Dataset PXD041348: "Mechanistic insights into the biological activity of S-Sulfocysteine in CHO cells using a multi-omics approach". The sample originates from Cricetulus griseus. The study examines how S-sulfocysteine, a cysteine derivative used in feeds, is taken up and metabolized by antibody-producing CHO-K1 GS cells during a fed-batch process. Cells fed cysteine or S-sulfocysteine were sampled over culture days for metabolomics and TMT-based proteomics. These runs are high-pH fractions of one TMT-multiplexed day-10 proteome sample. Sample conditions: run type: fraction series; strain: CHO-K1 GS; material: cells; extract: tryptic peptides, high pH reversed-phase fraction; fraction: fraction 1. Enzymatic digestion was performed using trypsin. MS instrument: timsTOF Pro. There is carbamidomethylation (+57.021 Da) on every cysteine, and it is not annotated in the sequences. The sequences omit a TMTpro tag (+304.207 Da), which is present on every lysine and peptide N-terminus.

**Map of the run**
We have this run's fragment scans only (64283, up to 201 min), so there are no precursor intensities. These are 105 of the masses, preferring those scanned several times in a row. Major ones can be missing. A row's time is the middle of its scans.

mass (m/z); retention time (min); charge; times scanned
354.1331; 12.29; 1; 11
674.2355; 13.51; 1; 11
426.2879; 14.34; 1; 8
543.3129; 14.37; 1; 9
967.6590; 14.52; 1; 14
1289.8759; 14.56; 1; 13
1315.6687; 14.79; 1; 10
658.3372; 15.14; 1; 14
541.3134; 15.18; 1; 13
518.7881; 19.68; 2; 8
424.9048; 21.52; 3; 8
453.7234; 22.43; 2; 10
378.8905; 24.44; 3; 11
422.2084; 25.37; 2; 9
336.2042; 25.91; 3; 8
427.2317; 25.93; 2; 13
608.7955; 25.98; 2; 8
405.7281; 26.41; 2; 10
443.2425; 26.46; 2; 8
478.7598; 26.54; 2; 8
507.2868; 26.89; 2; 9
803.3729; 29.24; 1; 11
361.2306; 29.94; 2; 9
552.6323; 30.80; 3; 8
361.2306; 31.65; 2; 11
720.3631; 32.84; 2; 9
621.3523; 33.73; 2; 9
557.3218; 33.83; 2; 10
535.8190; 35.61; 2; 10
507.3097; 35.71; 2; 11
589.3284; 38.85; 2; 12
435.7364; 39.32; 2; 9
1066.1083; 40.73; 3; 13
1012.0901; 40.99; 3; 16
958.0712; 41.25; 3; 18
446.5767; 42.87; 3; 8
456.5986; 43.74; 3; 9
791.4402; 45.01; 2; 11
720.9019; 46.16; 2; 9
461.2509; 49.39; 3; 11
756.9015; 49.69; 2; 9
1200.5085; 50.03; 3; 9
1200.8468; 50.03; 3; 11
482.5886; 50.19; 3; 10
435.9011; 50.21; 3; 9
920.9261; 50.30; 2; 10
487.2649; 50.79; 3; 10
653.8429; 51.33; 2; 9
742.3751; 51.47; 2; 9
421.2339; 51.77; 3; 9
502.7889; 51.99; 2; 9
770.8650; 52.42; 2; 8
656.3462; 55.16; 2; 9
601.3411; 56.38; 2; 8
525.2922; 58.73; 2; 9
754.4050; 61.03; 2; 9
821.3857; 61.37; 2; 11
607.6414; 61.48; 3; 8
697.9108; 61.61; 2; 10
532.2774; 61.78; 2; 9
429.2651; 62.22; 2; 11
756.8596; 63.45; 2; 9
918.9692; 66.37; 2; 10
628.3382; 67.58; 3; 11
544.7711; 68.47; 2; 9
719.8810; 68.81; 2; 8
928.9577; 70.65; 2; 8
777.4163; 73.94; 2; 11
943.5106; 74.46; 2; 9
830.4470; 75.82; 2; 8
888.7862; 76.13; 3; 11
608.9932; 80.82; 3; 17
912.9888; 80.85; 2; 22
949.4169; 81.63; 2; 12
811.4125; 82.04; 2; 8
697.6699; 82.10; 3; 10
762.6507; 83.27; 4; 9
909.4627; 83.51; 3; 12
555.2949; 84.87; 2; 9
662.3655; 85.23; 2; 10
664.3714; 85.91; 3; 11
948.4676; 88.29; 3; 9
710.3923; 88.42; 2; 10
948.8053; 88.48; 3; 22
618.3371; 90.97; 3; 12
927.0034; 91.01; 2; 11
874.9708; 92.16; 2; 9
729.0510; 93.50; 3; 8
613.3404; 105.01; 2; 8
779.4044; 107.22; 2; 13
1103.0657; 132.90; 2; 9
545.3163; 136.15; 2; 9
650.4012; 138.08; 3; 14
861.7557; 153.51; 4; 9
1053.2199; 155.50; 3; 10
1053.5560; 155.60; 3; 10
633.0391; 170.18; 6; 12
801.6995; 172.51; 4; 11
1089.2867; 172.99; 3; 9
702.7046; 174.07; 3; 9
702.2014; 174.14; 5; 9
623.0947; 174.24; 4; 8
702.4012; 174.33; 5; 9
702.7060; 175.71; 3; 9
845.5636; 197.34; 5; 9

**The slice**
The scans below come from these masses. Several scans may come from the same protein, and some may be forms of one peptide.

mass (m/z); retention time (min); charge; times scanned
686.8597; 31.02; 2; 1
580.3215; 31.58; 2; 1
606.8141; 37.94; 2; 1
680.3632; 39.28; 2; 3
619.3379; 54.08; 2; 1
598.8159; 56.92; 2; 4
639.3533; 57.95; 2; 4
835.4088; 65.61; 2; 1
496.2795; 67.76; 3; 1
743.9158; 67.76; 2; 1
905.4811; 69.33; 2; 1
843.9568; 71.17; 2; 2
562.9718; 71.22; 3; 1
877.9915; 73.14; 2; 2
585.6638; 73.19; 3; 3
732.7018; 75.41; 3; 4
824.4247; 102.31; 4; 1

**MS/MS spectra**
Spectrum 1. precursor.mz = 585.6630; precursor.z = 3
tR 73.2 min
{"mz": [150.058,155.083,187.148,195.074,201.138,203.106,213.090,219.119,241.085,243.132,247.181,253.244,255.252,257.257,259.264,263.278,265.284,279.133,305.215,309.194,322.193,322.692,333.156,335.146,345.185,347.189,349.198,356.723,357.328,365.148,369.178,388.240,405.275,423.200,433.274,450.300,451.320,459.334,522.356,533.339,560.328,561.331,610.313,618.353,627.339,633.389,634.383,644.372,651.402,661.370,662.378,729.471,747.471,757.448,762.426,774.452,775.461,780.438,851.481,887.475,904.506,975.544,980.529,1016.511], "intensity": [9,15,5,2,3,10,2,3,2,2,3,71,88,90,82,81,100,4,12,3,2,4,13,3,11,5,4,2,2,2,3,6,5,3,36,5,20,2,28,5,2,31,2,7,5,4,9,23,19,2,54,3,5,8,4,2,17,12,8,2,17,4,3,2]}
Candidate sequences:
1. QQTLEAEEAK	99%
Protein: Drebrin (H671_3g8828, A0A061IAS8)
Interpreted peaks: y1 +K at 451.320, y2 +A at 522.356, y3 +E at 651.402, y4 +E at 780.438, y5 +A at 851.481, y6 +E at 980.529, b1 +Q at 433.274, b2 +Q at 561.331, b3 +T at 662.378, b4 +L at 775.461, b5 +E at 904.506, b6 +A at 975.544, y3-H2O at 633.389, y4-H2O at 762.426, b3-H2O at 644.372, b4-H2O at 757.448, b5-NH3 at 887.475, a1 at 405.275, a2 at 533.339, a3 at 634.383, a4 at 747.471, whole tag at 305.215

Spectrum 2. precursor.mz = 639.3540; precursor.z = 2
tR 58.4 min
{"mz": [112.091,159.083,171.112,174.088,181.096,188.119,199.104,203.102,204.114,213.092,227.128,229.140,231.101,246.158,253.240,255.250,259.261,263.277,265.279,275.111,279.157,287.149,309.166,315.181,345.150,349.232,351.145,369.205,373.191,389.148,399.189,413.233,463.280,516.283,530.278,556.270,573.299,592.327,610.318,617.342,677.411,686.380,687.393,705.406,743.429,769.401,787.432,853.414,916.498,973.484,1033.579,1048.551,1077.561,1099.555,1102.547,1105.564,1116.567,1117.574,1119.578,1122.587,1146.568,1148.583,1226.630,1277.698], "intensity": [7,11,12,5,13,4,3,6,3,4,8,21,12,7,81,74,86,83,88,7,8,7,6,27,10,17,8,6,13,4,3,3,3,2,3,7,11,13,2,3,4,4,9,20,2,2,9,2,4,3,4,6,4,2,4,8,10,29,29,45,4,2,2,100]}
Candidate sequences:
1. GETLPTEAR	90%
Protein: 5'-3' exoribonuclease 1 (Xrn1, G3GSY8)
Interpreted peaks: y2 +AR at 246.158, y5 +PTE at 573.299, y5²⁺ at 287.149, y6 +L at 686.380, y7 +T at 787.432, b3 +GET at 592.327, b4 +L at 705.406, y5-NH3 at 556.270, b4-H2O at 687.393, a2 at 463.280, a4 at 677.411, precursor at 1277.698

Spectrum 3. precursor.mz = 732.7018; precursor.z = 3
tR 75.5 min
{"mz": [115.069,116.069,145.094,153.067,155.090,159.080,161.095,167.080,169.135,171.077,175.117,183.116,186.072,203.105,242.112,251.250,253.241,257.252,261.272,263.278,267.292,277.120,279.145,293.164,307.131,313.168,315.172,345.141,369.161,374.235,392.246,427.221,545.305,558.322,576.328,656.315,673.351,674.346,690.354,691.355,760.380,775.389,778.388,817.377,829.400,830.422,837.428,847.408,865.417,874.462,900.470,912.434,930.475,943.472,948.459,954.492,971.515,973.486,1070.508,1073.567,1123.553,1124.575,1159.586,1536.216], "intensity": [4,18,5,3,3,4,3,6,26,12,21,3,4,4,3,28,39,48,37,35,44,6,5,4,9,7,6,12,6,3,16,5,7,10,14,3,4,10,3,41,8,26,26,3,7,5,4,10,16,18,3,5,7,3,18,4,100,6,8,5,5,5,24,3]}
Candidate sequences:
1. SPSDSSTASTPVTEQIER	99%
Protein: Drebrin (H671_3g8828, A0A061IAS8)
Interpreted peaks: y1 +R at 175.117, y4 +QIE at 545.305, y5 +E at 674.346, y6 +T at 775.389, y7 +V at 874.462, y8 +P at 971.515, y10 +ST at 1159.586, b1 +S at 392.246, b3 +PS at 576.328, b4 +D at 691.355, b5 +S at 778.388, b6 +S at 865.417, y8-NH3 at 954.492, b3-H2O at 558.322, b4-H2O at 673.351, b5-H2O at 760.380, b6-H2O at 847.408, b7-H2O at 948.459, a6 at 837.428

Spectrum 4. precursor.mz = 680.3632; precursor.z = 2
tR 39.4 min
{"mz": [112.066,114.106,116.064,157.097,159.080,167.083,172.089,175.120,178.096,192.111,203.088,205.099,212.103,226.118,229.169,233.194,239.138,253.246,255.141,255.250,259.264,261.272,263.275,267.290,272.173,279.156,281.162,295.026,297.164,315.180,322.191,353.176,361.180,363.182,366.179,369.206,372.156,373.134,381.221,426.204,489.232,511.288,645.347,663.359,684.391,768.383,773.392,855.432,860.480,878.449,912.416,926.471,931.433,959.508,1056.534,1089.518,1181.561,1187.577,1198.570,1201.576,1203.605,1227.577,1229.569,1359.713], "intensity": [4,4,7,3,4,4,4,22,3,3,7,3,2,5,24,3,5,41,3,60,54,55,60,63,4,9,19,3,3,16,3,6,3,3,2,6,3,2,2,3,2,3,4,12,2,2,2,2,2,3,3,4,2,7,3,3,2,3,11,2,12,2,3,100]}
Candidate sequences:
1. EASAPQAEPR	90%
Protein: Drebrin (H671_3g8828, A0A061IAS8)
Interpreted peaks: y1 +R at 175.120, y2 +P at 272.173, y8 at 855.432, y9 +A at 926.471, b4 at 663.359, b7 +PQA at 959.508, y2-NH3 at 255.141, b4-H2O at 645.347, precursor at 1359.713

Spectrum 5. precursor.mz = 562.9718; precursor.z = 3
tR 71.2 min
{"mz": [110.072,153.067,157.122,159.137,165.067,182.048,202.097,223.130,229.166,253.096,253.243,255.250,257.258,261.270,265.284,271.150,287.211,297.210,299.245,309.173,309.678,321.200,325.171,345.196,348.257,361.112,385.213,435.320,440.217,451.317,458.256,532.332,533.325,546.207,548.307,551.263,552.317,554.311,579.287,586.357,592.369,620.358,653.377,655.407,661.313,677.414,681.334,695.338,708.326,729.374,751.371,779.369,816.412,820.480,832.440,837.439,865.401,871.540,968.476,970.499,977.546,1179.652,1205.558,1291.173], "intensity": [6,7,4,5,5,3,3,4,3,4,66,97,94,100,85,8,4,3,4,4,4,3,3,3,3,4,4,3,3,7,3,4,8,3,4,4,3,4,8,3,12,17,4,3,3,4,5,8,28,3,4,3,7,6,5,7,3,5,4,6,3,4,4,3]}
Candidate sequences:
1. IDSPDTTDSK	90%
Protein: 5'-3' exoribonuclease 1 (Xrn1, G3GSY8)
Interpreted peaks: y1 +K at 451.317, y3 +DS at 653.377, y6 +DTT at 970.499, b2 +ID at 533.325, b3 +S at 620.358, b5 +PD at 832.440, a3 at 592.369

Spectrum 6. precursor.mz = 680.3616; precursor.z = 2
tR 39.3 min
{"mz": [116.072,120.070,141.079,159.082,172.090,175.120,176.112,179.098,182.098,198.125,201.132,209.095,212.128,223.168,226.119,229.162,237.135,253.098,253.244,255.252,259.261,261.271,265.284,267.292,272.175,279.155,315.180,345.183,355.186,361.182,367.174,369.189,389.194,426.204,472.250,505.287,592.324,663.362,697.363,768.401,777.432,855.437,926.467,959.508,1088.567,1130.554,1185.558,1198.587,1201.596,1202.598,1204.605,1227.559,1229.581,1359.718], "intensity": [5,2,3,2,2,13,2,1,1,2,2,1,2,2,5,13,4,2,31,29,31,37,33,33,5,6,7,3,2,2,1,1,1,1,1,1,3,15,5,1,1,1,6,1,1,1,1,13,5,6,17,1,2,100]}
Same precursor as scan 4 and at about the same time. The peaks in common include that scan's b4, b7, y1, y2, y8 and y9.
Candidate sequences:
1. EASAPQAEPR	90%
Protein: Drebrin (H671_3g8828, A0A061IAS8)
Interpreted peaks: y1 +R at 175.120, y2 +P at 272.175, y4 +AE at 472.250, y6 +PQ at 697.363, y7 +A at 768.401, y8 +S at 855.437, y9 +A at 926.467, b2 +EA at 505.287, b3 +S at 592.324, b4 +A at 663.362, b7 +PQA at 959.508, b8 +E at 1088.567, precursor at 1359.718

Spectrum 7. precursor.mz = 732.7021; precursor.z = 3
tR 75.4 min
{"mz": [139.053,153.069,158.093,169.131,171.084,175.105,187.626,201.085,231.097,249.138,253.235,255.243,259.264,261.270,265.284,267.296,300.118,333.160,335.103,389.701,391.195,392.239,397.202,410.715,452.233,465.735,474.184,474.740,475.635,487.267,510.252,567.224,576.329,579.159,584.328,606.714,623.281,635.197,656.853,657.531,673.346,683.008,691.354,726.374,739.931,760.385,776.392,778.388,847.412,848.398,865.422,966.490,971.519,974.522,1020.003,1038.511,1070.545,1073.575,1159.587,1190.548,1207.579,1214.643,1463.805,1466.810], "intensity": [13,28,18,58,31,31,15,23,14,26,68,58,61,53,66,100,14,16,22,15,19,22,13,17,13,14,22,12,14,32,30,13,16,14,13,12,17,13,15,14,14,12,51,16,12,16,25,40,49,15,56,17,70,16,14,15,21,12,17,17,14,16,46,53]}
Same precursor as scan 3 and at about the same time. Shared peaks include that scan's b1, b3, b4, b5, b6, y8 and y10.
Candidate sequences:
1. SPSDSSTASTPVTEQIER	90%
Protein: Drebrin (H671_3g8828, A0A061IAS8)
Interpreted peaks: y8 at 971.519, y10 +ST at 1159.587, b1 +S at 392.239, b3 +PS at 576.329, b4 +D at 691.354, b5 +S at 778.388, b6 +S at 865.422, y1-NH3 at 158.093, b4-H2O at 673.346, b5-H2O at 760.385, b6-H2O at 847.412, b10-H2O at 1207.579, int(PSD) at 300.118, int(PSDSS) at 474.184

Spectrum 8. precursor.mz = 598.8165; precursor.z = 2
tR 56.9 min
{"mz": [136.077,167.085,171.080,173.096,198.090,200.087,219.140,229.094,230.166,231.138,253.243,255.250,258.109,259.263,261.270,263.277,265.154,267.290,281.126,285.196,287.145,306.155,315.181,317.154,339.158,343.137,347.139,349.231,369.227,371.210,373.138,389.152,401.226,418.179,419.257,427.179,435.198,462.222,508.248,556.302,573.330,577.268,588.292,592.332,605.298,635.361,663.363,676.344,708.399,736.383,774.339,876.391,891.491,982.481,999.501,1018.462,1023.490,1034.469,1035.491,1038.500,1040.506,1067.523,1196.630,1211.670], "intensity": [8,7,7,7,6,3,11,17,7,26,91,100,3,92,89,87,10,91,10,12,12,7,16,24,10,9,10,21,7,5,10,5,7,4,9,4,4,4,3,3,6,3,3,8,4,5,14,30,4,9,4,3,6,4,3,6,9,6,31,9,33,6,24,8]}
Candidate sequences:
1. TDAAVEMR	90%
Protein: Drebrin (H671_3g8828, A0A061IAS8)
Interpreted peaks: y2 +MR at 306.155, y3 +E at 435.198, y5 +AV at 605.298, y6 +A at 676.344, b3 +TDA at 592.332, b4 +A at 663.363, b6 +VE at 891.491, y3-NH3 at 418.179, y5-NH3 at 588.292, y7-NH3 at 774.339, precursor at 1196.630

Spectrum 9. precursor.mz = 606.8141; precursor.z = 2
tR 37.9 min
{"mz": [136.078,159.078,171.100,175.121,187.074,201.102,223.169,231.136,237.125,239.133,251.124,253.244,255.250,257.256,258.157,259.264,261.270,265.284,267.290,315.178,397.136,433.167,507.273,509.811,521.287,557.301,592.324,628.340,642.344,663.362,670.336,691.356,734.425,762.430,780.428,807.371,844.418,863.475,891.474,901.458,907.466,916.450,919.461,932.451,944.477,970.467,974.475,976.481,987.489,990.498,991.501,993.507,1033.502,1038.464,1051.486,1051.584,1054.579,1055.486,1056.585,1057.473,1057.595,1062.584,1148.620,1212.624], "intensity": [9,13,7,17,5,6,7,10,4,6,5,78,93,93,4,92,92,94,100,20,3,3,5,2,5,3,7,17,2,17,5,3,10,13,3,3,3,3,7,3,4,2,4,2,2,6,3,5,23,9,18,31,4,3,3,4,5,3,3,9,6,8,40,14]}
Relative to scan 8, this peptide measures about 16.00 Da heavier. The peaks in common include that scan's b3, b4 and b6.
Candidate sequences:
1. TDAAVEM[+15.9949]R	90%
Protein: Drebrin (H671_3g8828, A0A061IAS8)
Interpreted peaks: y1 +R at 175.121, y7 at 807.371, b2 +TD at 521.287, b3 +A at 592.324, b4 +A at 663.362, b5 +V at 762.430, b6 +E at 891.474, y2-CH4SO at 258.157, y5-CH4SO at 557.301, y6-CH4SO at 628.340, a6 at 863.475, precursor at 1212.624

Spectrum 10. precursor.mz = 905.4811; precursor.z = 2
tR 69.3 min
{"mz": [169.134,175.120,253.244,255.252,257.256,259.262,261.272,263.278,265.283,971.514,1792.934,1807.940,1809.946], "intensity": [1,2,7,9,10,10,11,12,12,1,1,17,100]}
Candidate sequences:
1. SSTASTPVTEQIER	60%
Protein: Drebrin (H671_3g8828, A0A061IAS8), if the peptide is right
Interpreted peaks: y1 +R at 175.120, y8 at 971.514, precursor at 1809.946

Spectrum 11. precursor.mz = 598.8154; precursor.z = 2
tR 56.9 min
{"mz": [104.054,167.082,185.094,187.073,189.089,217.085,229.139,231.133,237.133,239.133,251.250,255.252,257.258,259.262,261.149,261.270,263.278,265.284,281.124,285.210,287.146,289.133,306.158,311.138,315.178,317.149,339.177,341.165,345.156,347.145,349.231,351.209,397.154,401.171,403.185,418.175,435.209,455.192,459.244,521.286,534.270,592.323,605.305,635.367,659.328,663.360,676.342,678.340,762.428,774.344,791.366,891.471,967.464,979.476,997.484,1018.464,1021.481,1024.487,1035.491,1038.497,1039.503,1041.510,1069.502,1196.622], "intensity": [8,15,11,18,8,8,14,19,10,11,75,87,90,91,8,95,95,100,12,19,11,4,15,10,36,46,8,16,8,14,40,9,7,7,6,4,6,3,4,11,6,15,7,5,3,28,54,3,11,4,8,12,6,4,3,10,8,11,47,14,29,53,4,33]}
Same precursor as scan 8 and at about the same time. The peaks in common include scan 8's b3, b4, b6, y2, y5 and y6.
Candidate sequences:
1. TDAAVEMR	90%
Protein: Drebrin (H671_3g8828, A0A061IAS8)
Interpreted peaks: y2 +MR at 306.158, y4 +VE at 534.270, y5 +A at 605.305, y6 +A at 676.342, y7 +D at 791.366, b2 +TD at 521.286, b3 +A at 592.323, b4 +A at 663.360, b5 +V at 762.428, b6 +E at 891.471, y2-NH3 at 289.133, y3-NH3 at 418.175, y7-NH3 at 774.344, a4 at 635.367, precursor at 1196.622, imm M at 104.054

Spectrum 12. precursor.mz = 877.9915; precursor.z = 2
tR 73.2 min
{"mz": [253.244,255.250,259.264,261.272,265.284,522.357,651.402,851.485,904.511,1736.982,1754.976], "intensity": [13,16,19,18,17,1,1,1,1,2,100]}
The same neutral mass as scan 1, at another charge and at about the same time. Shared peaks include scan 1's b5, y2, y3 and y5.
Candidate sequences:
1. QQTLEAEEAK	90%
Protein: Drebrin (H671_3g8828, A0A061IAS8)
Interpreted peaks: y2 +AK at 522.357, y3 +E at 651.402, y5 +AE at 851.485, b5 at 904.511, precursor at 1754.976

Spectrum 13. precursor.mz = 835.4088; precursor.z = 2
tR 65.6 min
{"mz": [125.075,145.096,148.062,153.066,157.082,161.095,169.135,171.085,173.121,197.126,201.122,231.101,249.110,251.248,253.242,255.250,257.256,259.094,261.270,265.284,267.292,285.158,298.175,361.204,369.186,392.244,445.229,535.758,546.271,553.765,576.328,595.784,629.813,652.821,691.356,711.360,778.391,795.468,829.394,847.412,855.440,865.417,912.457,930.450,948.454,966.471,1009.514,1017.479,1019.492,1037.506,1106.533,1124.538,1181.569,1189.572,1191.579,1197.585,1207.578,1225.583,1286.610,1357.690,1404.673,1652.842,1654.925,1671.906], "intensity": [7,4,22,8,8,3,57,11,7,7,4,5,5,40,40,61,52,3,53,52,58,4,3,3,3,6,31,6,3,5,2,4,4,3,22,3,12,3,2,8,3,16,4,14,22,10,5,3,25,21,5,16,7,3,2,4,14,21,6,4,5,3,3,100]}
Compared with scan 3, this peptide measures about 526.28 Da lighter. Shared peaks include scan 3's b1, b3, b4, b5 and b6. Shifted by that mass: that scan's y5 to 148.062 (y1 here), y6 to 249.110 (y2 here), y8 to 445.229 (y4 here).
Candidate sequences:
1. SPSDSSTASTPVTE	99%
Protein: Drebrin (H671_3g8828, A0A061IAS8)
Interpreted peaks: y1 +E at 148.062, y2 +T at 249.110, y4 +PV at 445.229, y5 +T at 546.271, b1 +S at 392.244, b3 +PS at 576.328, b4 +D at 691.356, b5 +S at 778.391, b6 +S at 865.417, b7 +T at 966.471, b8 +A at 1037.506, b9 +S at 1124.538, b10 +T at 1225.583, y2-H2O at 231.101, b6-H2O at 847.412, b7-H2O at 948.454, b8-H2O at 1019.492, b9-H2O at 1106.533, b10-H2O at 1207.578, a8 at 1009.514, a10 at 1197.585, int(TPV) at 298.175

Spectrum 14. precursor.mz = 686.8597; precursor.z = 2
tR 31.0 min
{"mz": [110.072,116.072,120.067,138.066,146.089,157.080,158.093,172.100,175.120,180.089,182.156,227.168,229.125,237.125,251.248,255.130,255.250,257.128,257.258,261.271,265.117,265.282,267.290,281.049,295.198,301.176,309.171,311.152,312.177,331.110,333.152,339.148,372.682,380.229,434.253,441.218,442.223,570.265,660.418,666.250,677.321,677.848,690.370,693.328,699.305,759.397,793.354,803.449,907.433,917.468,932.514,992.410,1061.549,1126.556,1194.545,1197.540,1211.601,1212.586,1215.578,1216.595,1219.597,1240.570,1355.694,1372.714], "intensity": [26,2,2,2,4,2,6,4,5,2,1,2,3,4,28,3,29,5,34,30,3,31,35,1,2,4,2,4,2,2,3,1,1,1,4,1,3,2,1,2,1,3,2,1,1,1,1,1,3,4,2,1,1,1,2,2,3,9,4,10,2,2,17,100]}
Candidate sequences:
1. EQQIEEHR	90%
Protein: Drebrin (H671_3g8828, A0A061IAS8)
Interpreted peaks: y1 +R at 175.120, y2 +H at 312.177, y3 +E at 441.218, y4 +E at 570.265, b1 +E at 434.253, b3 +QQ at 690.370, b4 +I at 803.449, b5 +E at 932.514, b6 +E at 1061.549, y1-NH3 at 158.093, precursor-H2O²⁺ at 677.848, precursor at 1372.714, imm H at 110.072

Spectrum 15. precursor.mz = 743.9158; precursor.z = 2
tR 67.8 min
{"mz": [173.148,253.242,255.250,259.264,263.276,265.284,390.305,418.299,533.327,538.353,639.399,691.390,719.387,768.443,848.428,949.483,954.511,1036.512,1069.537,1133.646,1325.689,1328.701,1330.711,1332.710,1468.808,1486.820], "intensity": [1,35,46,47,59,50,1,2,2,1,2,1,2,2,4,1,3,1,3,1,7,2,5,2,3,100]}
Candidate sequences:
1. LDGEETSK	90%
Protein: Drebrin (H671_3g8828, A0A061IAS8)
Interpreted peaks: y2 +SK at 538.353, y3 +T at 639.399, y4 +E at 768.443, y6 +GE at 954.511, y7 +D at 1069.537, b1 +L at 418.299, b2 +D at 533.327, b4 +GE at 719.387, b5 +E at 848.428, b6 +T at 949.483, b7 +S at 1036.512, a1 at 390.305, precursor at 1486.820

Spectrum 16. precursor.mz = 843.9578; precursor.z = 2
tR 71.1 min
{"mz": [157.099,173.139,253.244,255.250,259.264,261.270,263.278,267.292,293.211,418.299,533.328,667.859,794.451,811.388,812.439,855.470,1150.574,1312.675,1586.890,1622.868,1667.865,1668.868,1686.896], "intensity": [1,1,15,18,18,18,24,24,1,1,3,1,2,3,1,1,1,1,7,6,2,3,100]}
Candidate sequences:
1. IDSPDTTDSK	90%
Protein: 5'-3' exoribonuclease 1 (Xrn1, G3GSY8)
Interpreted peaks: y5 at 855.470, b1 +I at 418.299, b2 +D at 533.328, precursor at 1686.896

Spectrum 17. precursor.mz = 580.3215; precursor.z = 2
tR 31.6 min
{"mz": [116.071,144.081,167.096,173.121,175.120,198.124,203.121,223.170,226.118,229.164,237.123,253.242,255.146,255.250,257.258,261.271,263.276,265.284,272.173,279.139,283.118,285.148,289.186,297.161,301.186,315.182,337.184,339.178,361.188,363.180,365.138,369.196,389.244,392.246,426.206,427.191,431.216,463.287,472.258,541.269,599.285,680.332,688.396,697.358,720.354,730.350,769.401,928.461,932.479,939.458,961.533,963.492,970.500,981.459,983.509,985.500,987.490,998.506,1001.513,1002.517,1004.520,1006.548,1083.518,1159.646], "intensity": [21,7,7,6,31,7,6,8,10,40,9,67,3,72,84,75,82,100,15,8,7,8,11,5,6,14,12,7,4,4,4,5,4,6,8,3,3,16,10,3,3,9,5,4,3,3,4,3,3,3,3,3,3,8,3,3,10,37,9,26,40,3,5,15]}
Compared with scan 6, this peptide measures about 200.08 Da lighter. The peaks in common include scan 6's y1, y2, y4 and y6. Moved by the same mass: scan 6's b3 to 392.246 (b1 here), b4 to 463.287 (b2 here).
Candidate sequences:
1. SAPQAEPR	65%
Protein: Drebrin (H671_3g8828, A0A061IAS8), if the peptide is right
Interpreted peaks: y1 +R at 175.120, y2 +P at 272.173, y4 +AE at 472.258, y6 +PQ at 697.358, b1 +S at 392.246, b2 +A at 463.287, b4 +PQ at 688.396, y2-NH3 at 255.146, y6-NH3 at 680.332, precursor at 1159.646

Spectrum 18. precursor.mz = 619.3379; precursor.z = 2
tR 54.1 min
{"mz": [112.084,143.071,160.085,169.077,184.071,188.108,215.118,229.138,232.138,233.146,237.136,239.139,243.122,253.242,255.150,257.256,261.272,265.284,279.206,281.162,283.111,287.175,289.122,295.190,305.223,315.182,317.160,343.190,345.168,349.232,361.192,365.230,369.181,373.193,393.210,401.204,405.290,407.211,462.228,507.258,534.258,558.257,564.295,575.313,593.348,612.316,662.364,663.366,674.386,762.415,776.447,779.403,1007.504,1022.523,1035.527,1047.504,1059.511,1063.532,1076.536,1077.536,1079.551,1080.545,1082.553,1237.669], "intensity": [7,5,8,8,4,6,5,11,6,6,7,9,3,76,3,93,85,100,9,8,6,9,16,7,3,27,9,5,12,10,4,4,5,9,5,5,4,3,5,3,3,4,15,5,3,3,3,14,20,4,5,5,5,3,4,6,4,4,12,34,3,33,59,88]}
Candidate sequences:
1. SGDVITEGR	60%
Protein: 5'-3' exoribonuclease 1 (Xrn1, G3GSY8), if the peptide is right
Interpreted peaks: y2 +GR at 232.138, y4 +TE at 462.228, y5 +I at 575.313, y6 +V at 674.386, b3 +SGD at 564.295, b4 +V at 663.366, b5 +I at 776.447, y2-NH3 at 215.118, precursor at 1237.669

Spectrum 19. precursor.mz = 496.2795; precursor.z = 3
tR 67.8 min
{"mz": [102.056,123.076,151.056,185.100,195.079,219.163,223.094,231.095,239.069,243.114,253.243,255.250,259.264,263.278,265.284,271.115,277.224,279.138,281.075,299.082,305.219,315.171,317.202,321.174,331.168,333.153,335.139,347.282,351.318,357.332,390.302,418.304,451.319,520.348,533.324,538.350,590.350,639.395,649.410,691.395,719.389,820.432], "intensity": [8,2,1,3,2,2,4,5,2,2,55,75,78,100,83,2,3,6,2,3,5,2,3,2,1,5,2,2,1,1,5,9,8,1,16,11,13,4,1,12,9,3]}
Same neutral mass as scan 15, at another charge and at about the same time. Shared peaks include scan 15's b2, b4, y2 and y3.
Candidate sequences:
1. LDGEETSK	90%
Protein: Drebrin (H671_3g8828, A0A061IAS8)
Interpreted peaks: y1 +K at 451.319, y2 +S at 538.350, y3 +T at 639.395, b2 +LD at 533.324, b3 +G at 590.350, b4 +E at 719.389, a1 at 390.302, a4 at 691.395, imm E at 102.056

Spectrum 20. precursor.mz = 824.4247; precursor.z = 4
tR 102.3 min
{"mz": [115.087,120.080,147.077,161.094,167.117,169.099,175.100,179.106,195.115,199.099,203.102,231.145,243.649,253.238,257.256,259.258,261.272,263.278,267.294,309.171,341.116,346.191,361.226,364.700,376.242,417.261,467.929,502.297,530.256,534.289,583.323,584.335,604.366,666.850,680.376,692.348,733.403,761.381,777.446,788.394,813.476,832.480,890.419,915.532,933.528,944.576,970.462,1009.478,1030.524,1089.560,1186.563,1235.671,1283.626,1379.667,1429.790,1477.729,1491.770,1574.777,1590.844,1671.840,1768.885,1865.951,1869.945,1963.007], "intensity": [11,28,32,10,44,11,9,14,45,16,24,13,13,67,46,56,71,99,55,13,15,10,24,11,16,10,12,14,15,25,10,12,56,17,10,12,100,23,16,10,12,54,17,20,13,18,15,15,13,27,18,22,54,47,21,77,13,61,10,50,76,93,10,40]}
Candidate sequences:
1. ALDEVTSSQPPPPPPPPPPAQEAPESTTR	99%
Protein: Drebrin (H671_3g8828, A0A061IAS8)
Interpreted peaks: y7 at 761.381, y8 +E at 890.419, y11 +PAQ at 1186.563, y12 +P at 1283.626, y14 +PP at 1477.729, y15 +P at 1574.777, y16 +P at 1671.840, y17 +P at 1768.885, y18 +P at 1865.951, y19 +P at 1963.007, y20²⁺ +P at 1030.524, b3 +ALD at 604.366, b4 +E at 733.403, b5 +V at 832.480, b6 +T at 933.528, b8-H2O at 1089.560, int(PP-CO) at 167.117, int(PA) at 169.099, int(PP) at 195.115, int(TT) at 203.102, int(PPPPPP) at 583.323

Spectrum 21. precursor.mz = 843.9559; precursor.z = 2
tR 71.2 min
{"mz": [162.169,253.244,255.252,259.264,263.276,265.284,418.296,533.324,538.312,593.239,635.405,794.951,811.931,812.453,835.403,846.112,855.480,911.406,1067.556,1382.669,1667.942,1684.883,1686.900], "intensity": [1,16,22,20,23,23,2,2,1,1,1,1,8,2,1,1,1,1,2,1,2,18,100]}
Same precursor as scan 16 and at about the same time. Recurring here: scan 16's b1, b2 and y5.
Candidate sequences:
1. IDSPDTTDSK	90%
Protein: 5'-3' exoribonuclease 1 (Xrn1, G3GSY8)
Interpreted peaks: y5 at 855.480, y7 +PD at 1067.556, b1 +I at 418.296, b2 +D at 533.324, precursor at 1686.900

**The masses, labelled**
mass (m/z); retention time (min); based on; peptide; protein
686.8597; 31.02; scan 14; EQQIEEHR; Drebrin (A0A061IAS8)
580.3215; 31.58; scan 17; SAPQAEPR (uncertain); Drebrin (A0A061IAS8), if the peptide is right
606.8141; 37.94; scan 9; TDAAVEM[+15.9949]R; Drebrin (A0A061IAS8)
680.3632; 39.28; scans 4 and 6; EASAPQAEPR; Drebrin (A0A061IAS8)
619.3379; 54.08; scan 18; SGDVITEGR (uncertain); Xrn1, if the peptide is right
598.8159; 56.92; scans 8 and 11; TDAAVEMR; Drebrin (A0A061IAS8)
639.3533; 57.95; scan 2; GETLPTEAR; Xrn1
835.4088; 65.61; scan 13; SPSDSSTASTPVTE; Drebrin (A0A061IAS8)
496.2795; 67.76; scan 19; LDGEETSK; Drebrin (A0A061IAS8)
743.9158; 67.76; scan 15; LDGEETSK; Drebrin (A0A061IAS8)
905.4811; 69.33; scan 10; SSTASTPVTEQIER (uncertain); Drebrin (A0A061IAS8), if the peptide is right
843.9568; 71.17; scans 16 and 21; IDSPDTTDSK; Xrn1
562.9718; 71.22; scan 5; IDSPDTTDSK; Xrn1
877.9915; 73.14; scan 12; QQTLEAEEAK; Drebrin (A0A061IAS8)
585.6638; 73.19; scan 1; QQTLEAEEAK; Drebrin (A0A061IAS8)
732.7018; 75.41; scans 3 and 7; SPSDSSTASTPVTEQIER; Drebrin (A0A061IAS8)
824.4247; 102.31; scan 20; ALDEVTSSQPPPPPPPPPPAQEAPESTTR; Drebrin (A0A061IAS8)

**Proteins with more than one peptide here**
- Scans 1, 3, 4, 6, 7, 8, 9, 11, 12, 13, 14, 15, 19 and 20: 8 peptides of Drebrin (H671_3g8828, A0A061IAS8). These scans cover residues 608-615, 671-678, 681-690, 779-833 and 933-942 of its 1102 residues. Scans 10 and 17 may belong here too.
- Scans 2, 5, 16 and 21: 2 peptides of 5'-3' exoribonuclease 1 (Xrn1, G3GSY8). These scans cover residues 119-127 and 1403-1412 of its 1726 residues. Scan 18 may belong here too.